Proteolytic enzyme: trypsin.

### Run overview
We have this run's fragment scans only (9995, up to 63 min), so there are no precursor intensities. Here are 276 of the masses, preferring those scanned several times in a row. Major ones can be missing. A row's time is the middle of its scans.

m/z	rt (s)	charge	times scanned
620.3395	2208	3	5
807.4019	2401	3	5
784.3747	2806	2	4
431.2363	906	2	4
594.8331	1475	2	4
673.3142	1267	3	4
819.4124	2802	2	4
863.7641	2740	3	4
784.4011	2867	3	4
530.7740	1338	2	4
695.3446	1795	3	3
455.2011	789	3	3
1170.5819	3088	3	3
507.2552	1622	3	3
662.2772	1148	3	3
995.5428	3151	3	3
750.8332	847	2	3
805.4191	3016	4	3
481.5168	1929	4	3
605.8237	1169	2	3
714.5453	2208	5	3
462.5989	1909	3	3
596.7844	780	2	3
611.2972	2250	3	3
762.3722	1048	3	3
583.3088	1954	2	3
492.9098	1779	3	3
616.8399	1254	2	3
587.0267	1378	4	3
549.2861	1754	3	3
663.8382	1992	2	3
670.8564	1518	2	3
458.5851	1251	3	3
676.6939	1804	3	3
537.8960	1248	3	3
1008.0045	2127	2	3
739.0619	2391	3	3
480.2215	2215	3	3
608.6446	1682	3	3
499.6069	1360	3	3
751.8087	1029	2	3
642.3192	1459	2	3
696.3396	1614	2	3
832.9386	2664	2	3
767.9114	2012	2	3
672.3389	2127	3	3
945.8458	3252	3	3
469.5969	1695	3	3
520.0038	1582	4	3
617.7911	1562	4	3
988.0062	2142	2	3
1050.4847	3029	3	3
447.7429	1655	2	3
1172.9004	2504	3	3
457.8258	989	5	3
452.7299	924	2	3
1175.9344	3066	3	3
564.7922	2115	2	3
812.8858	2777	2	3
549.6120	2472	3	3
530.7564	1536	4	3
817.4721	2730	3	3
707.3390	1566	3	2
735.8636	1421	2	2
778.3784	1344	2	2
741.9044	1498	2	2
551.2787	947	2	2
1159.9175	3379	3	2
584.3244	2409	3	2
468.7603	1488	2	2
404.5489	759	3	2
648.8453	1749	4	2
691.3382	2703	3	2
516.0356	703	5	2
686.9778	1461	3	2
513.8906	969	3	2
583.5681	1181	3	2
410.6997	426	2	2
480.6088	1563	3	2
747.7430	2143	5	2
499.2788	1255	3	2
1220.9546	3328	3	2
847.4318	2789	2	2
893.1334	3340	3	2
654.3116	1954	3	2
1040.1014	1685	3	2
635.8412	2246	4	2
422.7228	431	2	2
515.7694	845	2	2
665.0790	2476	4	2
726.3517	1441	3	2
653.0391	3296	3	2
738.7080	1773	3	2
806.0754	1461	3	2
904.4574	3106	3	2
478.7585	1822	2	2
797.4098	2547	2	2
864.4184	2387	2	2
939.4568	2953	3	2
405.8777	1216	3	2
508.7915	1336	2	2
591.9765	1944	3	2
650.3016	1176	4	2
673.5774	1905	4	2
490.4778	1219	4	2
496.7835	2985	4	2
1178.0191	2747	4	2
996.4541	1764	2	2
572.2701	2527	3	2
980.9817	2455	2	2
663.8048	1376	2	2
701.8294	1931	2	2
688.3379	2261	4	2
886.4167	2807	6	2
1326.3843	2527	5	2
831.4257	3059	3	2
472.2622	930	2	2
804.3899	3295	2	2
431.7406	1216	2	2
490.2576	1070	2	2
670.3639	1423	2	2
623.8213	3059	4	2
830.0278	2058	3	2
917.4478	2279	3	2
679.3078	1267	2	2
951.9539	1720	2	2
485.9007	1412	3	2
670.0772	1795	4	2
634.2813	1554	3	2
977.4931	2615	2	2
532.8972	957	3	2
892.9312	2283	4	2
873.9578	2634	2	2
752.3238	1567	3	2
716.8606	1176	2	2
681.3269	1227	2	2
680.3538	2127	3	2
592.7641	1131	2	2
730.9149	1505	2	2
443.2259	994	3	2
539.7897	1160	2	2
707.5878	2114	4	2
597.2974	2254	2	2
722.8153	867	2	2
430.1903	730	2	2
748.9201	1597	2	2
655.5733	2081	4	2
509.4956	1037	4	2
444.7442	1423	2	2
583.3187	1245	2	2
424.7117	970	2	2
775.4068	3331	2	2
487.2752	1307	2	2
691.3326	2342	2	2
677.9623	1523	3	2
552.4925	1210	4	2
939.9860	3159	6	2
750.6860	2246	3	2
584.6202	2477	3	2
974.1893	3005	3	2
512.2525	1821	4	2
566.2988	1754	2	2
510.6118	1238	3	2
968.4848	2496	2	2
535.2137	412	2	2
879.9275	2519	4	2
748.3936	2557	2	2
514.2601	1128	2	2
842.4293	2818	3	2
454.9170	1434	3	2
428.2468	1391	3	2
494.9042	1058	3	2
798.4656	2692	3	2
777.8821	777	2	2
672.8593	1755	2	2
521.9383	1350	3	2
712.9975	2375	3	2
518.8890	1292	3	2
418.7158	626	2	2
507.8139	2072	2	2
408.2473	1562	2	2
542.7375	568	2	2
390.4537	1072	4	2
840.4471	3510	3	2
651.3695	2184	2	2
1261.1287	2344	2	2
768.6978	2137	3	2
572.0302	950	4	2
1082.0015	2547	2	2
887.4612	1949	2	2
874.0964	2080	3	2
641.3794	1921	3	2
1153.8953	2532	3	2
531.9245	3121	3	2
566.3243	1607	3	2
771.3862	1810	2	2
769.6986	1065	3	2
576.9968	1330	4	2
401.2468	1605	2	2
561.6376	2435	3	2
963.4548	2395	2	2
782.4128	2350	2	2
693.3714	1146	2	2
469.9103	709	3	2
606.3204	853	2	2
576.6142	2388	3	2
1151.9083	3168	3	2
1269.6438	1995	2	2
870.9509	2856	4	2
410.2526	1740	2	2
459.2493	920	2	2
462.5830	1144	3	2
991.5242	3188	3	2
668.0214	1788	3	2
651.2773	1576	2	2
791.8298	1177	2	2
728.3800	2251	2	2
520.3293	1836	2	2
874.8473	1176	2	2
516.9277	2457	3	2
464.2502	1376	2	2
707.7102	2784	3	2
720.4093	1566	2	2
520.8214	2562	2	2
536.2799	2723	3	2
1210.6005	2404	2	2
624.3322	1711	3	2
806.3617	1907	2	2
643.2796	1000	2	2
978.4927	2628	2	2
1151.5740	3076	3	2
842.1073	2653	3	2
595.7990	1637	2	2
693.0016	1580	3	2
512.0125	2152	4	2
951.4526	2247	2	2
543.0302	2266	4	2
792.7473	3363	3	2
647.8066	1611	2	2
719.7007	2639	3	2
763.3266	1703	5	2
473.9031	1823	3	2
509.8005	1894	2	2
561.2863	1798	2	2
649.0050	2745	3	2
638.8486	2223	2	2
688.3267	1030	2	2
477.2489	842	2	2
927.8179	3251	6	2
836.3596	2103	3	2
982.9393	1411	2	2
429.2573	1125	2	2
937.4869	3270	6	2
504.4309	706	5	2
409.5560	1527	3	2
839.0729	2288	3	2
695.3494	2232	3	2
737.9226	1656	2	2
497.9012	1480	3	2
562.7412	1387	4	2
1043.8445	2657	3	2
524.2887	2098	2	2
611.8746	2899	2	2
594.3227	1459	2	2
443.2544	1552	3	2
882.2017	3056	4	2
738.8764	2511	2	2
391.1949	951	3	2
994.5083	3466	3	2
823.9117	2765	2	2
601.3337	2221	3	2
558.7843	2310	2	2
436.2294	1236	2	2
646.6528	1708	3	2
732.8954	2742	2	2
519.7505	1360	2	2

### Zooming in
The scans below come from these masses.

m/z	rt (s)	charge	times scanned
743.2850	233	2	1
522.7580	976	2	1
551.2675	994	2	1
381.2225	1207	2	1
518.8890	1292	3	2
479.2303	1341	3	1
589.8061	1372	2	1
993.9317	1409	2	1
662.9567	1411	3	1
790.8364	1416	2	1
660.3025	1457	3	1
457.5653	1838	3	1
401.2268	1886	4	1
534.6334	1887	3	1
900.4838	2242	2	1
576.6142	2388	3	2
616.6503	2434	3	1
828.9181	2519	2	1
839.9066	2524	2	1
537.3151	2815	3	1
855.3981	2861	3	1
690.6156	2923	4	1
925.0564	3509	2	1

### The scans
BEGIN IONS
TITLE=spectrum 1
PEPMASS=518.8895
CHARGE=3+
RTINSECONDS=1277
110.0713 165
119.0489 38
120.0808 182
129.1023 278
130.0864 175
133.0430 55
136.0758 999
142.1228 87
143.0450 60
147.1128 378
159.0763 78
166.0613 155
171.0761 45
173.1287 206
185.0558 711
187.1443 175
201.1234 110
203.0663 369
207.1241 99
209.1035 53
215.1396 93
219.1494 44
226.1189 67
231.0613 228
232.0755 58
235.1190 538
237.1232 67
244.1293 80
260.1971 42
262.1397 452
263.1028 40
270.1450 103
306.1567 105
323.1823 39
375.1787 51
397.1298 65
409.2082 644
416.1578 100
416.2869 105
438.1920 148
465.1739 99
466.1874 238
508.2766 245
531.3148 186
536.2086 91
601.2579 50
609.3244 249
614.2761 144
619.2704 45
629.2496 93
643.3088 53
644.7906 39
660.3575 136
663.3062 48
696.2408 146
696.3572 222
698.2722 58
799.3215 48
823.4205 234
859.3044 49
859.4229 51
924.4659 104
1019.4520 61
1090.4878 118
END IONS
Proposed peptides:
1. DDPHAC[Carbamidomethyl]YSTVFDK (99%)
Marked peaks:
- y1, 147.1128
- y2, 262.1397
- y3, 409.2082
- y4, 508.2766
- y5, 609.3244
- y6, 696.3572
- y7, 859.4229
- y8, 1019.4520
- y9, 1090.4878
- y10++, 614.2761
- b2, 231.0613
- b4, 465.1739
- b5, 536.2086
- b6, 696.2408
- b7, 859.3044
- y1-H2O, 129.1023
- y1-NH3, 130.0864
- y2-H2O, 244.1293
- a2, 203.0663
- int. TV-CO, 173.1287
- int. TV, 201.1234
- int. PH-CO, 207.1241
- int. HA, 209.1035
- int. AC[Carbamidomethyl], 232.0755
- int. PH, 235.1190
- int. FD, 263.1028
- int. PHA, 306.1567
- int. PHAC[Carbamidomethyl], 466.1874
- int. PHAC[Carbamidomethyl]Y, 629.2496
- imm H, 110.0713
- imm F, 120.0808
- imm C(cam), 133.0430
- imm Y, 136.0758

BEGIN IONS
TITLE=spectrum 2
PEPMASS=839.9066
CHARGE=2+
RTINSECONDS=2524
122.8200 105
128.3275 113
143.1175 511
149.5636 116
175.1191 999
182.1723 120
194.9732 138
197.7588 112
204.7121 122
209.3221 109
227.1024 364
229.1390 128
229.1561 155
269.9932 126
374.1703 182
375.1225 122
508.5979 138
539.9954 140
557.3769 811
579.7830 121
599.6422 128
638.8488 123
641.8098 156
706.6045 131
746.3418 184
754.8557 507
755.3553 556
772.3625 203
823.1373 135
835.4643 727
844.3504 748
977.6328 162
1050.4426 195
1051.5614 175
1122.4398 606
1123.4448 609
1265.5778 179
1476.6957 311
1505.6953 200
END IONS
Proposed peptides:
1. GIPEFYDYDVALVR and a sodium ion in place of a proton (+21.982 Da), position not fixed by the fragments (25%)
2. something unlisted (75%)
Marked peaks:
- y1, 175.1191
- y5, 557.3769
- y7, 835.4643
- y12++, 754.8557
- b7, 844.3504
- b9, 1122.4398
- y12-NH3++, 746.3418
- a2, 143.1175
- y12++ iso1, 755.3553
- b9 iso1, 1123.4448

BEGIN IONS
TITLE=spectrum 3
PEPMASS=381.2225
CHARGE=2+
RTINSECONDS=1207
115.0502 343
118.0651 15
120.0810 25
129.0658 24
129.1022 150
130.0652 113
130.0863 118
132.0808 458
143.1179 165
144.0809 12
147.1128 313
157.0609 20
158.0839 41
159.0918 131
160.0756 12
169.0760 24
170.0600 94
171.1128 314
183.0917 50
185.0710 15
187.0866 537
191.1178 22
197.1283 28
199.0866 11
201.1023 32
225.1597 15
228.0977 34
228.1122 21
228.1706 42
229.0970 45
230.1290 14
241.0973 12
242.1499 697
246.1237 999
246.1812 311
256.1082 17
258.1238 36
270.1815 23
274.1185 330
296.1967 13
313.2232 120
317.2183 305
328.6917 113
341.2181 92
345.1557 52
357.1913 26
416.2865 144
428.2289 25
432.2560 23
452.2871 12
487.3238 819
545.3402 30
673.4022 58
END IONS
Proposed peptides: none found

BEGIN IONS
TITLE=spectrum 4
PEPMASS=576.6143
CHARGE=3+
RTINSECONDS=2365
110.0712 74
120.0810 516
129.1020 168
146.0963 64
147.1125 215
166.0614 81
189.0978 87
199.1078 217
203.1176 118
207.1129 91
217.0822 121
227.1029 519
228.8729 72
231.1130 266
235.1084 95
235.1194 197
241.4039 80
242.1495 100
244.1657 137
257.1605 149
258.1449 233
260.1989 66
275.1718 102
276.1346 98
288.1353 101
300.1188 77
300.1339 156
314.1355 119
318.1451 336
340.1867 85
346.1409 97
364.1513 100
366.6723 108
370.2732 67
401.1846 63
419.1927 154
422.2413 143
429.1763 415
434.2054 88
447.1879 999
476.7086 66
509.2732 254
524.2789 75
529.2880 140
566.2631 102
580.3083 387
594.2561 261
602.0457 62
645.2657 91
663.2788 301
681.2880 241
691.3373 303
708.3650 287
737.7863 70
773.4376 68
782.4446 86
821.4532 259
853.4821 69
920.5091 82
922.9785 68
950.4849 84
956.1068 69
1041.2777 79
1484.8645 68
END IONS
Proposed peptides:
1. [Delta:H(2)C(2)]-FGSEFSPELQASFQK (90%)
Marked peaks:
- y1, 147.1125
- y2, 275.1718
- y3, 422.2413
- y4, 509.2732
- y5, 580.3083
- y6, 708.3650
- y7, 821.4532
- y9++, 524.2789
- b2, 231.1130
- b3, 318.1451
- b4, 447.1879
- b5, 594.2561
- b6, 681.2880
- y1-H2O, 129.1020
- y2-H2O, 257.1605
- y2-NH3, 258.1449
- y6-NH3, 691.3373
- b3-H2O, 300.1339
- b4-H2O, 429.1763
- b6-H2O, 663.2788
- a1, 146.0963
- a2, 203.1176
- a4, 419.1927
- a5, 566.2631
- int. PE-CO, 199.1078
- int. FS-CO, 207.1129
- int. SE, 217.0822
- int. PE, 227.1029
- int. FS, 235.1084
- int. LQ, 242.1495
- int. FQ, 276.1346
- int. SPE, 314.1355
- int. PEL, 340.1867
- int. SEF-H2O, 346.1409
- int. SEF, 364.1513
- int. QASF, 434.2054
- imm F, 120.0810

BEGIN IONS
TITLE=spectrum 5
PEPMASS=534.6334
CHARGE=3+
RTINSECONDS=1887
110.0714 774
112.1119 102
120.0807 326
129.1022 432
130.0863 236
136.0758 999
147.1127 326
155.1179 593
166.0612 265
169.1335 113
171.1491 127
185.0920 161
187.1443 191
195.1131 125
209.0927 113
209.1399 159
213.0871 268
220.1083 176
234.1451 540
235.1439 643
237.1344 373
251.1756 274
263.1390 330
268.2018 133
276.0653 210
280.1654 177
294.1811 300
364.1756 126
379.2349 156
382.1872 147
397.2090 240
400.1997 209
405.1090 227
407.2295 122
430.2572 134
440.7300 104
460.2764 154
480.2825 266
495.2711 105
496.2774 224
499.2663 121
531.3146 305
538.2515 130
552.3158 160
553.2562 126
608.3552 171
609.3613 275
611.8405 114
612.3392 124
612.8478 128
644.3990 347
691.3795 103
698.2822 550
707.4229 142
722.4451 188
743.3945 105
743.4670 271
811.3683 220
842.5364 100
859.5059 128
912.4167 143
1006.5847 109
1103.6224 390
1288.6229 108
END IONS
Proposed peptides:
1. VYVHPFHLLVYSK (98%)
Marked peaks:
- y1, 147.1127
- y2, 234.1451
- y3, 397.2090
- y4, 496.2774
- y5, 609.3613
- y6, 722.4451
- y7, 859.5059
- y7++, 430.2572
- y9, 1103.6224
- y9++, 552.3158
- b2, 263.1390
- b4, 499.2663
- b6, 743.3945
- b7++, 440.7300
- y1-H2O, 129.1022
- y1-NH3, 130.0863
- y10-H2O++, 611.8405
- y10-NH3++, 612.3392
- a2, 235.1439
- int. VH-CO, 209.1399
- int. VH, 237.1344
- int. HPF, 382.1872
- int. YVH, 400.1997
- int. PFHL, 495.2711
- int. PFHLL, 608.3552
- int. PFHLLV, 707.4229
- imm H, 110.0714
- imm F, 120.0807
- imm Y, 136.0758

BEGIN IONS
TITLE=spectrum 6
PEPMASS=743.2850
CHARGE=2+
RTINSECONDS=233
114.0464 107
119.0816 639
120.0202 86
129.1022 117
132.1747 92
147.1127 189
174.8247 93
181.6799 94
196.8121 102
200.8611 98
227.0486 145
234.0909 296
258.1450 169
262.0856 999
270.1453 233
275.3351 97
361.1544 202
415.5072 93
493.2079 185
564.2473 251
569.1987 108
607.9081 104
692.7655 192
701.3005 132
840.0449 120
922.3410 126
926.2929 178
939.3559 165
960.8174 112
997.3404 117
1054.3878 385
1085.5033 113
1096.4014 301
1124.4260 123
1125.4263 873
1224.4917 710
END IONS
Proposed peptides:
1. TC[Carbamidomethyl]VADESHAGC[Carbamidomethyl]EK + a sodium ion in place of a proton (+21.982 Da) (site open) (90%)
Marked peaks:
- y1, 147.1127
- y4, 493.2079
- y5, 564.2473
- y6, 701.3005
- y8, 939.3559
- y9, 1054.3878
- y10, 1125.4263
- y11, 1224.4917
- y12++, 692.7655
- b2, 262.0856
- b3, 361.1544
- b8, 922.3410
- y1-H2O, 129.1022
- y2-H2O, 258.1450
- a2, 234.0909

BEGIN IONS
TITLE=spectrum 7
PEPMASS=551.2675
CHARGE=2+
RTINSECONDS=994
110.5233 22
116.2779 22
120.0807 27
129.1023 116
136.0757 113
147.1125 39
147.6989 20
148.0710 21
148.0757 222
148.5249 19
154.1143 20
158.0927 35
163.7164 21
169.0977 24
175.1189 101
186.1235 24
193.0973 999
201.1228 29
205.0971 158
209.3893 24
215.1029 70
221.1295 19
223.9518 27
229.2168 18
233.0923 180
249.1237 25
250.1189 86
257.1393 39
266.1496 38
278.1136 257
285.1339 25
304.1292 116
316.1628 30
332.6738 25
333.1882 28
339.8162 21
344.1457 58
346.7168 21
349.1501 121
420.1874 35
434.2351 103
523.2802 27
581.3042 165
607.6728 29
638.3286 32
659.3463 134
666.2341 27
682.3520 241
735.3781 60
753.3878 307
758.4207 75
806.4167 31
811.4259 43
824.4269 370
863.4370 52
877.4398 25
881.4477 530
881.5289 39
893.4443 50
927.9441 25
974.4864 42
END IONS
Proposed peptides:
1. [Carbamidomethyl]-YGAATFTSAR (85%)
2. something unlisted (15%)
Marked peaks:
- y1, 175.1189
- y3, 333.1882
- y4, 434.2351
- y5, 581.3042
- y6, 682.3520
- y7, 753.3878
- y8, 824.4269
- y9, 881.4477
- b2, 278.1136
- b3, 349.1501
- b4, 420.1874
- y1-NH3, 158.0927
- y3-NH3, 316.1628
- y6-H2O++, 332.6738
- y7-H2O, 735.3781
- y8-H2O, 806.4167
- y9-H2O, 863.4370
- a1, 193.0973
- a2, 250.1189
- int. TF-CO, 221.1295
- int. TF, 249.1237
- imm F, 120.0807
- imm Y, 136.0757

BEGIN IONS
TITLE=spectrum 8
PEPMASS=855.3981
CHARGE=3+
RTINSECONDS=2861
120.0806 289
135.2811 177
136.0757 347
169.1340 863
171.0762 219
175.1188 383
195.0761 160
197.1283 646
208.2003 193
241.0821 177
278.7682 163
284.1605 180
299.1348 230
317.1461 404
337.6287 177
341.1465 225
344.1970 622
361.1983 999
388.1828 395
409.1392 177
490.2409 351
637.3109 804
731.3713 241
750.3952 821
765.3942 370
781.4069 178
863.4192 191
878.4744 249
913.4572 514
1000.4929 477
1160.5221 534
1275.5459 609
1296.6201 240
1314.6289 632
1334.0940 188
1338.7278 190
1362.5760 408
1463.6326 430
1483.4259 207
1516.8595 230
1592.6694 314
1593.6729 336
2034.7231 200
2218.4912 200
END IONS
Proposed peptides:
1. STQAPVFLQETSDC[Carbamidomethyl]SYLFEWR (99%)
Marked peaks:
- y1, 175.1188
- y2, 361.1983
- y3, 490.2409
- y4, 637.3109
- y5, 750.3952
- y6, 913.4572
- y7, 1000.4929
- y8, 1160.5221
- y9, 1275.5459
- y10, 1362.5760
- y11, 1463.6326
- y12, 1592.6694
- b3, 317.1461
- b4, 388.1828
- b7, 731.3713
- b2-H2O, 171.0762
- b3-H2O, 299.1348
- int. PV-CO, 169.1340
- int. PV, 197.1283
- int. PVF, 344.1970
- imm F, 120.0806
- imm Y, 136.0757
- y12 iso1, 1593.6729

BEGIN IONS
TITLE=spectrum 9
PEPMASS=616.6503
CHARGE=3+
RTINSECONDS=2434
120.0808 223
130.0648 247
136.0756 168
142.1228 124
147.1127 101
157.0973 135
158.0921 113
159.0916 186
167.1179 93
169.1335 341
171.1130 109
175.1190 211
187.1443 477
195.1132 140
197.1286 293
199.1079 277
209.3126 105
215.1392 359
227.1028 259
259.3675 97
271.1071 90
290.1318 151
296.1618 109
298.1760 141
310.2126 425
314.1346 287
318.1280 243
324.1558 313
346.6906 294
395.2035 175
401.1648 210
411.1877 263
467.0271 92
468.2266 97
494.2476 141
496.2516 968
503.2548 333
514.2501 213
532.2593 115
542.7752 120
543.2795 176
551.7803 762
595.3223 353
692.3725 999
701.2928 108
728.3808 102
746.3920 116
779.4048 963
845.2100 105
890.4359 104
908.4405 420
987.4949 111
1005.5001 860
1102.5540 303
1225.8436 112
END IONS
Proposed peptides:
1. ITIMWTPPESPVTGYR (99%)
Marked peaks:
- y1, 175.1190
- y3, 395.2035
- y4, 496.2516
- y5, 595.3223
- y6, 692.3725
- y6++, 346.6906
- y7, 779.4048
- y8, 908.4405
- y9, 1005.5001
- y9++, 503.2548
- y10, 1102.5540
- y10++, 551.7803
- b2, 215.1392
- b6, 746.3920
- y1-NH3, 158.0921
- y8-H2O, 890.4359
- y9-H2O, 987.4949
- y9-H2O++, 494.2476
- y10-H2O++, 542.7752
- b2-H2O, 197.1286
- b3-H2O, 310.2126
- b6-H2O, 728.3808
- a2, 187.1443
- int. PP-CO, 167.1179
- int. TP-CO, 171.1130
- int. PP, 195.1132
- int. TP, 199.1079
- int. PE, 227.1028
- int. MW-CO, 290.1318
- int. TPP, 296.1618
- int. PVT, 298.1760
- int. PES, 314.1346
- int. MW, 318.1280
- int. PPE, 324.1558
- int. PPES, 411.1877
- int. TIMW, 532.2593
- imm Y, 136.0756
- imm W, 159.0916

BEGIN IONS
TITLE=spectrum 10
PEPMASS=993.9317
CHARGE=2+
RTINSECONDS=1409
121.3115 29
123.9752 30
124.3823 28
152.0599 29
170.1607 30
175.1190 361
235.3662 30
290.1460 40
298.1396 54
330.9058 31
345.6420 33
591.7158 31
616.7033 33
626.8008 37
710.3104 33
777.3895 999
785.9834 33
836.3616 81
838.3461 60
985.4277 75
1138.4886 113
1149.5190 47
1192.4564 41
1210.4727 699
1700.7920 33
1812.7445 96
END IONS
Proposed peptides:
1. VSEIEEEQEDPYLNDR + a sodium ion in place of a proton (+21.982 Da) (site open) (40%)
2. something unlisted (60%)
Marked peaks:
- y1, 175.1190
- y2, 290.1460
- y6, 777.3895
- y9, 1149.5190
- b7, 838.3461
- b10, 1210.4727
- b15, 1812.7445
- b10-H2O, 1192.4564

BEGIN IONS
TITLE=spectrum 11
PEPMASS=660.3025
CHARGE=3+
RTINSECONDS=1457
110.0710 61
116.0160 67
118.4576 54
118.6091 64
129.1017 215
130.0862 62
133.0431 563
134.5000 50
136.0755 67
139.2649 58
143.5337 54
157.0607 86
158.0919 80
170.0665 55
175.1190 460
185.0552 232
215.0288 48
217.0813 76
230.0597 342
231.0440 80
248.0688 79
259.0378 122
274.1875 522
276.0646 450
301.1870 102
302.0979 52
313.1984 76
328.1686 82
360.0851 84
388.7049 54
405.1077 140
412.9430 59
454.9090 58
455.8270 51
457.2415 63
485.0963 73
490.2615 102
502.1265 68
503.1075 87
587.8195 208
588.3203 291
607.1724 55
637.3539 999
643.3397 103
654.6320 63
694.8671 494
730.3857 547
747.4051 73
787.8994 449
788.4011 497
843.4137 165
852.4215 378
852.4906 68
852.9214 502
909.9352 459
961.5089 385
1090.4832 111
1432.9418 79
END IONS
Proposed peptides:
1. C[Carbamidomethyl]DEDADVGRPQVFSEVR (99%)
Marked peaks:
- y1, 175.1190
- y2, 274.1875
- y4, 490.2615
- y8, 961.5089
- y10++, 587.8195
- y11++, 637.3539
- y12++, 694.8671
- y13++, 730.3857
- y14++, 787.8994
- y15++, 852.4215
- y16++, 909.9352
- b2, 276.0646
- b3, 405.1077
- y1-NH3, 158.0919
- y15-H2O++, 843.4137
- b4-H2O, 502.1265
- a1, 133.0431
- a2, 248.0688
- precursor-NH3+++, 654.6320
- int. SE, 217.0813
- int. DAD, 302.0979
- int. VGR, 313.1984
- y10++ iso1, 588.3203
- y14++ iso1, 788.4011
- y15++ iso1, 852.9214

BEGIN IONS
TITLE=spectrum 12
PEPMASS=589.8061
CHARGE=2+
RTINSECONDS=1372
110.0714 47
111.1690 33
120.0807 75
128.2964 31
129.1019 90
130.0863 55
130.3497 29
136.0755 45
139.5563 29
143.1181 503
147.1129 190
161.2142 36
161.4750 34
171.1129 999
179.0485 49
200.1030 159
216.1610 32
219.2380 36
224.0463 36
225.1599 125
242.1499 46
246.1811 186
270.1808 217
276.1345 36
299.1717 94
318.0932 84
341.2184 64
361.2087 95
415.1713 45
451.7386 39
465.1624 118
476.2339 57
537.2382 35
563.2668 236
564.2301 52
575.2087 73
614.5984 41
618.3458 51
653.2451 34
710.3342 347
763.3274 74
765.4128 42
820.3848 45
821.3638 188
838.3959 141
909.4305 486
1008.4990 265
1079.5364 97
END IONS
Proposed peptides:
1. VAVAQFSDDVK (99%)
Marked peaks:
- y1, 147.1129
- y2, 246.1811
- y3, 361.2087
- y4, 476.2339
- y5, 563.2668
- y6, 710.3342
- y7, 838.3959
- y8, 909.4305
- y9, 1008.4990
- y10, 1079.5364
- b2, 171.1129
- b3, 270.1808
- b4, 341.2184
- y1-H2O, 129.1019
- y1-NH3, 130.0863
- y7-H2O, 820.3848
- y7-NH3, 821.3638
- a2, 143.1181
- int. AQ, 200.1030
- int. AVA, 242.1499
- int. QF, 276.1345
- int. VAQ, 299.1717
- int. SDD, 318.0932
- int. FSDD, 465.1624
- imm F, 120.0807

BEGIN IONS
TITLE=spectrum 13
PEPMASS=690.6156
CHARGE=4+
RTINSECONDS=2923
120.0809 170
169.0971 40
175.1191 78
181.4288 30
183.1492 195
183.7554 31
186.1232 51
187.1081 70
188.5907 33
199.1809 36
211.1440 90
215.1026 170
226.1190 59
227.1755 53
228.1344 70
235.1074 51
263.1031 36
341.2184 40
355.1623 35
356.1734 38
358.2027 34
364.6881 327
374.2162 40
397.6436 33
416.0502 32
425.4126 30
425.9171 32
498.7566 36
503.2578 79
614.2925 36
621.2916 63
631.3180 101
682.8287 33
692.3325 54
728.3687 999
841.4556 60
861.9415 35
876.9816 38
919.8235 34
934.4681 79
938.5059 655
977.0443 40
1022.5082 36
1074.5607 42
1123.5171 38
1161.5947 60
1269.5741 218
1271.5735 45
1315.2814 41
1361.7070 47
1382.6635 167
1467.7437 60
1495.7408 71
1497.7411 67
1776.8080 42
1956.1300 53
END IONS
Proposed peptides:
1. VDFSLSSDRDFILLNVPIPQEQAR (99%)
Marked peaks:
- y1, 175.1191
- y3, 374.2162
- y4, 503.2578
- y5, 631.3180
- y6, 728.3687
- y6++, 364.6881
- y7, 841.4556
- y8, 938.5059
- y15++, 876.9816
- b2, 215.1026
- b11, 1269.5741
- b12, 1382.6635
- b13, 1495.7408
- b15++, 861.9415
- y5-NH3, 614.2925
- y6-NH3++, 356.1734
- b12-H2O++, 682.8287
- a2, 187.1081
- a13, 1467.7437
- int. PI-CO, 183.1492
- int. IL-CO, 199.1809
- int. PI, 211.1440
- int. PQ, 226.1190
- int. IL, 227.1755
- int. LN, 228.1344
- int. FS, 235.1074
- int. DF, 263.1031
- int. LLN, 341.2184
- int. PQE, 355.1623
- imm F, 120.0809

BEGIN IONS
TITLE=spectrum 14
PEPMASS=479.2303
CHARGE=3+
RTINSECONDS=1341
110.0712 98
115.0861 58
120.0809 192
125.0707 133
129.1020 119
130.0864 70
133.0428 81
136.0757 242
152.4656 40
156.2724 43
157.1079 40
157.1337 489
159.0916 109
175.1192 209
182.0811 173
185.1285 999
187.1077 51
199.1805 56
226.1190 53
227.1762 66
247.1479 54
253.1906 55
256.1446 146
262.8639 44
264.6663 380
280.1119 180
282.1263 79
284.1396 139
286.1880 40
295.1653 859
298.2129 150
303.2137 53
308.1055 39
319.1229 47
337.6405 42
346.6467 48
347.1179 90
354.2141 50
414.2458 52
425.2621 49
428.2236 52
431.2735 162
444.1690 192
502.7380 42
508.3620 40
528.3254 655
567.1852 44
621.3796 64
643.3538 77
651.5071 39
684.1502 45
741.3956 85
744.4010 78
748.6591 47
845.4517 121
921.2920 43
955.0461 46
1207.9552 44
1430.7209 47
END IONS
Proposed peptides:
1. PWC[Carbamidomethyl]FTTDPQKR (90%)
Marked peaks:
- y1, 175.1192
- y2, 303.2137
- y3, 431.2735
- y4, 528.3254
- y4++, 264.6663
- y5, 643.3538
- y6, 744.4010
- y7, 845.4517
- b2, 284.1396
- b3, 444.1690
- y1-H2O, 157.1079
- y2-NH3, 286.1880
- y3-NH3, 414.2458
- a2, 256.1446
- int. PQK, 354.2141
- imm F, 120.0809
- imm C(cam), 133.0428
- imm W, 159.0916

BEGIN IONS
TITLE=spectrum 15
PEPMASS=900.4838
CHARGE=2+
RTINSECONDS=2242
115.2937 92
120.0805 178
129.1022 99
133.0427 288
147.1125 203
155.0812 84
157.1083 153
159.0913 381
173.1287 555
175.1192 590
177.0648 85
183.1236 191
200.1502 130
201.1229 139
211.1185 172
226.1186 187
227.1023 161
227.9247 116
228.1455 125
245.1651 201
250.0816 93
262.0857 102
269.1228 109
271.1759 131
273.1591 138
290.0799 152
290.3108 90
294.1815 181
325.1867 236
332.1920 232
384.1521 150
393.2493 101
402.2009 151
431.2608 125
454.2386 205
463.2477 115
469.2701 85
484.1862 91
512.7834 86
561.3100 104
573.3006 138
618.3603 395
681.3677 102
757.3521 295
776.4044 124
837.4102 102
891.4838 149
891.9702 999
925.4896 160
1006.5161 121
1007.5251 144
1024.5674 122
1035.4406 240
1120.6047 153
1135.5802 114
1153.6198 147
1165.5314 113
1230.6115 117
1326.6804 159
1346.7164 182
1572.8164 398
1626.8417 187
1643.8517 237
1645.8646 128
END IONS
Proposed peptides:
1. RAPEVQLMVQSSWLR (99%)
Marked peaks:
- y1, 175.1192
- y4, 561.3100
- y6, 776.4044
- y8, 1006.5161
- y11, 1346.7164
- y13, 1572.8164
- y14, 1643.8517
- b2, 228.1455
- b4, 454.2386
- b6, 681.3677
- b8, 925.4896
- b8++, 463.2477
- b9, 1024.5674
- b9++, 512.7834
- b12, 1326.6804
- y1-H2O, 157.1083
- y2-NH3, 271.1759
- y10-NH3, 1230.6115
- y14-NH3, 1626.8417
- b2-NH3, 211.1185
- b9-NH3, 1007.5251
- b10-NH3, 1135.5802
- a2, 200.1502
- precursor-H2O++, 891.4838
- precursor-NH3++, 891.9702
- int. PE, 227.1023
- imm W, 159.0913

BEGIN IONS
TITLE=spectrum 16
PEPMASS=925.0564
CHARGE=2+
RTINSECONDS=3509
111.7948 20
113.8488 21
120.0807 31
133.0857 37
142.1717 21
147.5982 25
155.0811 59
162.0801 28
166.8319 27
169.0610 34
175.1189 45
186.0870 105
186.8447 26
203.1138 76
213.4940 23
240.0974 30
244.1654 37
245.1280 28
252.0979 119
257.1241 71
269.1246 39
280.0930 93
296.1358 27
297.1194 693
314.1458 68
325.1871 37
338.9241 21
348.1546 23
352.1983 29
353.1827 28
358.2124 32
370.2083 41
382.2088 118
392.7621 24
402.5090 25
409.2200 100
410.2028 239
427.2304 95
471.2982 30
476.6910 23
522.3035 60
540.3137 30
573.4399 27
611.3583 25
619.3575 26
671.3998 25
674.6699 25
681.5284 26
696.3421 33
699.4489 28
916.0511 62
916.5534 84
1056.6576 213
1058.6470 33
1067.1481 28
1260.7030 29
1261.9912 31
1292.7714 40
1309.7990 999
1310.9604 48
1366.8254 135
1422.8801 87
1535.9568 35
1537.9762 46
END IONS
Proposed peptides:
1. [Carbamidomethyl]-QQLIPGVPFLLQALVR (35%)
2. something unlisted (65%)
Marked peaks:
- y1, 175.1189
- y6, 699.4489
- y9, 1056.6576
- y12, 1309.7990
- y13, 1422.8801
- y14, 1535.9568
- b1, 186.0870
- b2, 314.1458
- b3, 427.2304
- b4, 540.3137
- y12-NH3, 1292.7714
- b2-H2O, 296.1358
- b2-NH3, 297.1194
- b3-H2O, 409.2200
- b3-NH3, 410.2028
- b4-H2O, 522.3035
- b5-H2O, 619.3575
- precursor-H2O++, 916.0511
- int. PG, 155.0811
- int. PF, 245.1280
- int. PFL, 358.2124
- int. PFLL, 471.2982
- int. PGVPFL, 611.3583
- imm F, 120.0807
- precursor-H2O++ iso1, 916.5534

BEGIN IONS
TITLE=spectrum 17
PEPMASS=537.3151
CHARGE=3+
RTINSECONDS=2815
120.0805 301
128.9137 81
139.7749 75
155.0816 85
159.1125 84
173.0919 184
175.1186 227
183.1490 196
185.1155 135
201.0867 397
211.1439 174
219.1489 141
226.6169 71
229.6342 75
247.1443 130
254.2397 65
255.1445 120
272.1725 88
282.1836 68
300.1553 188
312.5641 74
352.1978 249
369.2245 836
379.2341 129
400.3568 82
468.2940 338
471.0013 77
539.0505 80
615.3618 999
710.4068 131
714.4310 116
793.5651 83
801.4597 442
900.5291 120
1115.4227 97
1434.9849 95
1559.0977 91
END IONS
Proposed peptides:
1. AEVLSPIVSVFVPPR (99%)
Marked peaks:
- y1, 175.1186
- y2, 272.1725
- y3, 369.2245
- y3++, 185.1155
- y4, 468.2940
- y5, 615.3618
- y6, 714.4310
- y7, 801.4597
- y8, 900.5291
- b2, 201.0867
- b3, 300.1553
- b7, 710.4068
- y2-NH3, 255.1445
- y3-NH3, 352.1978
- a2, 173.0919
- int. PI-CO, 183.1490
- int. PI, 211.1439
- int. VF-CO, 219.1489
- int. VF, 247.1443
- imm F, 120.0805

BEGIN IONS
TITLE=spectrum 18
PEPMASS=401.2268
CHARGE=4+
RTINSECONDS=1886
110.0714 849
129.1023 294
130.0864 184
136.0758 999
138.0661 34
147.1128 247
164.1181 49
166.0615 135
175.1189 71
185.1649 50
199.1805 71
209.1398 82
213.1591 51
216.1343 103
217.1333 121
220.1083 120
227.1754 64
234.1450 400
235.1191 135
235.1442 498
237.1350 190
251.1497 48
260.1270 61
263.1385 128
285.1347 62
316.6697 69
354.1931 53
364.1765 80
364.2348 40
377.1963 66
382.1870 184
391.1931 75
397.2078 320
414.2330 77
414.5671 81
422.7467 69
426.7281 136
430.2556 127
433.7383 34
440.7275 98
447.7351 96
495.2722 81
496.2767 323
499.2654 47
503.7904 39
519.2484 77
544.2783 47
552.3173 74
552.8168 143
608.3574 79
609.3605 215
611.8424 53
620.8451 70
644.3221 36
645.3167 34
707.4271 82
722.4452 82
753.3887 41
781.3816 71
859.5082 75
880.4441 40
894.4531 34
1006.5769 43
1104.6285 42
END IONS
Same neutral mass as scan 5, in a different charge state and at about the same time. The peaks in common include that scan's y2, y3, y4, y5, y6, y7, y7++ and y9++.
Proposed peptides:
1. VYVHPFHLLVYSK (99%)
Marked peaks:
- y1, 147.1128
- y2, 234.1450
- y3, 397.2078
- y4, 496.2767
- y5, 609.3605
- y6, 722.4452
- y7, 859.5082
- y7++, 430.2556
- y8, 1006.5769
- y8++, 503.7904
- y9++, 552.3173
- y10++, 620.8451
- y10+++, 414.2330
- b2, 263.1385
- b4, 499.2654
- b7, 880.4441
- b7++, 440.7275
- y1-H2O, 129.1023
- y1-NH3, 130.0864
- y2-H2O, 216.1343
- y8-NH3++, 495.2722
- y10-H2O++, 611.8424
- a2, 235.1442
- int. LV-CO, 185.1649
- int. LL-CO, 199.1805
- int. VH-CO, 209.1398
- int. LV, 213.1591
- int. LL, 227.1754
- int. HP, 235.1191
- int. VH, 237.1350
- int. HL, 251.1497
- int. FH, 285.1347
- int. HLL, 364.2348
- int. HPF, 382.1870
- int. HPFH, 519.2484
- int. PFHLL, 608.3574
- int. PFHLLV, 707.4271
- imm H, 110.0714
- imm Y, 136.0758
- y10+++ iso1, 414.5671

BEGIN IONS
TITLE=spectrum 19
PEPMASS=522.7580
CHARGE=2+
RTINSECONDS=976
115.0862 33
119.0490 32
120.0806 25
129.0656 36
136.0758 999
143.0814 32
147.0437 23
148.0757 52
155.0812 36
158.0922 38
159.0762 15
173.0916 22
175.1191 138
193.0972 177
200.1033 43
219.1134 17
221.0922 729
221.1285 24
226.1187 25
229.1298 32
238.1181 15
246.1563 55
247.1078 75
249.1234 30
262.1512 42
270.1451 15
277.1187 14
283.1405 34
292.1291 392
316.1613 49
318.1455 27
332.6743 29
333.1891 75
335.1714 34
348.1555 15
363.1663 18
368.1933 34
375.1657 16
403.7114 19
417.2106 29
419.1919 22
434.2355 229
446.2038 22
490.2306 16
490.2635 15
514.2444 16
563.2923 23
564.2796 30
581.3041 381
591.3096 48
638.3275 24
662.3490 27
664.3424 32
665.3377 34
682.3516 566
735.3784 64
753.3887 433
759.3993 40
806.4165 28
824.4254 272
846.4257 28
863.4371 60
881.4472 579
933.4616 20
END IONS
Relative to scan 7, the neutral mass is about 57.02 Da lighter. The peaks in common include that scan's y1, y3, y4, y5, y6, y7, y8 and y9. Shifted by that mass: scan 7's b2 to 221.0922, b3 to 292.1291, b4 to 363.1663.
Proposed peptides:
1. YGAATFTSAR (99%)
Marked peaks:
- y1, 175.1191
- y2, 246.1563
- y3, 333.1891
- y4, 434.2355
- y5, 581.3041
- y6, 682.3516
- y7, 753.3887
- y8, 824.4254
- y9, 881.4472
- b2, 221.0922
- b3, 292.1291
- b4, 363.1663
- y1-NH3, 158.0922
- y2-NH3, 229.1298
- y3-NH3, 316.1613
- y4-NH3, 417.2106
- y5-H2O, 563.2923
- y5-NH3, 564.2796
- y6-H2O, 664.3424
- y6-H2O++, 332.6743
- y7-H2O, 735.3784
- y7-H2O++, 368.1933
- y8-H2O, 806.4165
- y8-H2O++, 403.7114
- y9-H2O, 863.4371
- b5-H2O, 446.2038
- a2, 193.0972
- a4, 335.1714
- precursor-NH3++, 514.2444
- int. AA-CO, 115.0862
- int. GA, 129.0656
- int. AA, 143.0814
- int. AT-H2O, 155.0812
- int. SA, 159.0762
- int. AT, 173.0916
- int. GAA, 200.1033
- int. TF-CO, 221.1285
- int. TF, 249.1234
- imm F, 120.0806
- imm Y, 136.0758

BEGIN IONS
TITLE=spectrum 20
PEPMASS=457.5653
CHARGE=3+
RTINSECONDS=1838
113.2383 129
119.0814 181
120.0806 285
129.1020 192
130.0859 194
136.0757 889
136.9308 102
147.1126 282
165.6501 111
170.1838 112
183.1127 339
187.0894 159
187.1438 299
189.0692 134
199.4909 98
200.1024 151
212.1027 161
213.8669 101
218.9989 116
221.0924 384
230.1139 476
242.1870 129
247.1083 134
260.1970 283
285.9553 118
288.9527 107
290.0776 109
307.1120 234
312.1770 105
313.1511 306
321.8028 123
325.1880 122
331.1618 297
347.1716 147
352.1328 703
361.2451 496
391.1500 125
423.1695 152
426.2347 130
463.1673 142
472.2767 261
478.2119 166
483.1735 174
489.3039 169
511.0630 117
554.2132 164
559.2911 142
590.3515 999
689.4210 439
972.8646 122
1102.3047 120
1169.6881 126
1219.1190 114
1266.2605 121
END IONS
Proposed peptides:
1. YGMMAQVTQTLK (99%)
Marked peaks:
- y1, 147.1126
- y2, 260.1970
- y3, 361.2451
- y4, 489.3039
- y5, 590.3515
- y6, 689.4210
- b2, 221.0924
- b3, 352.1328
- b4, 483.1735
- b5, 554.2132
- y1-H2O, 129.1020
- y1-NH3, 130.0859
- y2-H2O, 242.1870
- y4-NH3, 472.2767
- int. GM, 189.0692
- int. AQ, 200.1024
- int. TQ-H2O, 212.1027
- int. TQ, 230.1139
- int. TQT-H2O, 313.1511
- int. TQT, 331.1618
- int. GMMA, 391.1500
- imm Y, 136.0757

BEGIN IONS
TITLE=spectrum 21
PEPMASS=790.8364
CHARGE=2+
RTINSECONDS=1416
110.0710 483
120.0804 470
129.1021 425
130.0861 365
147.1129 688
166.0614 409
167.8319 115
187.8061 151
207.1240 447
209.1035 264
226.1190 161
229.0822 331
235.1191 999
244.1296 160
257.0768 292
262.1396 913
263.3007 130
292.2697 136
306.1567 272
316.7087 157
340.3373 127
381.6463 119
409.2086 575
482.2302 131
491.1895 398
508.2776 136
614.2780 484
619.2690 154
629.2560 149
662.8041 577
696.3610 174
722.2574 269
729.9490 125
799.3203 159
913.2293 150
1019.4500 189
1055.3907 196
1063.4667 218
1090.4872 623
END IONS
Compared with scan 1, this peptide measures about 26.01 Da heavier. Shared peaks include scan 1's y1, y2, y3, y4, y6, y8, y9 and y10++. Moved by the same mass: that scan's b2 to 257.0768, b4 to 491.1895, b6 to 722.2574.
Proposed peptides:
1. [Delta:H(2)C(2)]-DDPHAC[Carbamidomethyl]YSTVFDK (80%)
2. something unlisted (20%)
Marked peaks:
- y1, 147.1129
- y2, 262.1396
- y3, 409.2086
- y4, 508.2776
- y6, 696.3610
- y8, 1019.4500
- y9, 1090.4872
- y10++, 614.2780
- y11++, 662.8041
- b2, 257.0768
- b4, 491.1895
- b6, 722.2574
- y1-H2O, 129.1021
- y1-NH3, 130.0861
- y2-H2O, 244.1296
- b9-H2O, 1055.3907
- a2, 229.0822
- int. PH-CO, 207.1240
- int. HA, 209.1035
- int. PH, 235.1191
- int. PHA, 306.1567
- imm H, 110.0710
- imm F, 120.0804

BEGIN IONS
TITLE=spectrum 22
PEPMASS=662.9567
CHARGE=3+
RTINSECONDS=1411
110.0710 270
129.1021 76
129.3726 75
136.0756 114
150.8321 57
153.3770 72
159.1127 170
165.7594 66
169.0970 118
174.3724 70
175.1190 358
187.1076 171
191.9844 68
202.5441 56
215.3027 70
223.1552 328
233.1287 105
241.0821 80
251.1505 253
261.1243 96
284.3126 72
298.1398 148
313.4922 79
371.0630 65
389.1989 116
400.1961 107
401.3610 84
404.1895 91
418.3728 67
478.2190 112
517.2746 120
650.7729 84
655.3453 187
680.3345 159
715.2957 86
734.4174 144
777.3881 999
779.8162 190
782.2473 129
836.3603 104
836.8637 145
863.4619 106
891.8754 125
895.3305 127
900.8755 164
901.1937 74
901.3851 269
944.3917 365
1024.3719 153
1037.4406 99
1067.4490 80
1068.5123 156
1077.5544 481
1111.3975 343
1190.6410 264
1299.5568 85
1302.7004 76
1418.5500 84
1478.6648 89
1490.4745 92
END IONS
Proposed peptides:
1. VSEIEEEQEDPYLNDR and a sodium ion in place of a proton (+21.982 Da), position not fixed by the fragments (90%)
Marked peaks:
- y1, 175.1190
- y3, 404.1895
- y4, 517.2746
- y5, 680.3345
- y6, 777.3881
- y6++, 389.1989
- y10++, 650.7729
- y11++, 715.2957
- y12++, 779.8162
- y13++, 836.3603
- y14++, 900.8755
- y15++, 944.3917
- b2, 187.1076
- y14-H2O++, 891.8754
- b2-H2O, 169.0970
- b3-H2O, 298.1398
- a2, 159.1127
- int. PY-CO, 233.1287
- int. PY, 261.1243
- imm Y, 136.0756
- y13++ iso1, 836.8637
- y14++ iso1, 901.3851

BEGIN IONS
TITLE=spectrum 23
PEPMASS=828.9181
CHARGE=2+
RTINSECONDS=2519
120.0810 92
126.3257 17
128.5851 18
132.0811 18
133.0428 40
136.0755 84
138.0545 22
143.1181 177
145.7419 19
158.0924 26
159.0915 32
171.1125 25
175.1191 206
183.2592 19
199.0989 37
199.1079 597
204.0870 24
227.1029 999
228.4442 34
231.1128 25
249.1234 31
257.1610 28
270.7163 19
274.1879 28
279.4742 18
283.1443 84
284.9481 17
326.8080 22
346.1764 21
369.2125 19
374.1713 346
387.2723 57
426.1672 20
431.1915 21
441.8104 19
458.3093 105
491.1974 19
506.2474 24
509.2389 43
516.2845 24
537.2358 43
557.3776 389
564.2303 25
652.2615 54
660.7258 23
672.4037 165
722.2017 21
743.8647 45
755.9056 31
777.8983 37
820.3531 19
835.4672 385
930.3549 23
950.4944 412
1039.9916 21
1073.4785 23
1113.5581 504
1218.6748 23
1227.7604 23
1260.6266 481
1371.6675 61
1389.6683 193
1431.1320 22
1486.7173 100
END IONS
Proposed peptides:
1. GIPEFYDYDVALVR (99%)
Marked peaks:
- y1, 175.1191
- y2, 274.1879
- y3, 387.2723
- y4, 458.3093
- y5, 557.3776
- y6, 672.4037
- y7, 835.4672
- y8, 950.4944
- y9, 1113.5581
- y10, 1260.6266
- y11, 1389.6683
- y12, 1486.7173
- y12++, 743.8647
- b2, 171.1125
- y1-NH3, 158.0924
- y2-NH3, 257.1610
- y11-H2O, 1371.6675
- a2, 143.1181
- int. PE-CO, 199.1079
- int. PE, 227.1029
- int. PEF, 374.1713
- int. FYD, 426.1672
- int. PEFY, 537.2358
- int. PEFYD, 652.2615
- imm F, 120.0810
- imm Y, 136.0755

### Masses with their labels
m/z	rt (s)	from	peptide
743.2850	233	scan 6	TC[Carbamidomethyl]VADESHAGC[Carbamidomethyl]EK + a sodium ion in place of a proton (+21.982 Da) (site open)
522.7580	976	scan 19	YGAATFTSAR
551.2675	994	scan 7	[Carbamidomethyl]-YGAATFTSAR
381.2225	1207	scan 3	unlabelled
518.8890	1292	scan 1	DDPHAC[Carbamidomethyl]YSTVFDK
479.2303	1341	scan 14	PWC[Carbamidomethyl]FTTDPQKR
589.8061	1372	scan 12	VAVAQFSDDVK
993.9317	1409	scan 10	VSEIEEEQEDPYLNDR + a sodium ion in place of a proton (+21.982 Da) (site open) (only a guess)
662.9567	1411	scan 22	VSEIEEEQEDPYLNDR, carrying a sodium ion in place of a proton (+21.982 Da) at an undetermined site
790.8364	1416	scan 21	[Delta:H(2)C(2)]-DDPHAC[Carbamidomethyl]YSTVFDK (uncertain)
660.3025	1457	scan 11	C[Carbamidomethyl]DEDADVGRPQVFSEVR
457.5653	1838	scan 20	YGMMAQVTQTLK
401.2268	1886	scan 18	VYVHPFHLLVYSK
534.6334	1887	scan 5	VYVHPFHLLVYSK
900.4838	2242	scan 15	RAPEVQLMVQSSWLR
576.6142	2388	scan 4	[Delta:H(2)C(2)]-FGSEFSPELQASFQK
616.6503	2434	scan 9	ITIMWTPPESPVTGYR
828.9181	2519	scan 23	GIPEFYDYDVALVR
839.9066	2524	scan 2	GIPEFYDYDVALVR with a sodium ion in place of a proton (+21.982 Da) (unlocalised) (only a guess)
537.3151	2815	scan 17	AEVLSPIVSVFVPPR
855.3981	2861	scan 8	STQAPVFLQETSDC[Carbamidomethyl]SYLFEWR
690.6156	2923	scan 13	VDFSLSSDRDFILLNVPIPQEQAR
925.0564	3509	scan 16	[Carbamidomethyl]-QQLIPGVPFLLQALVR (only a guess)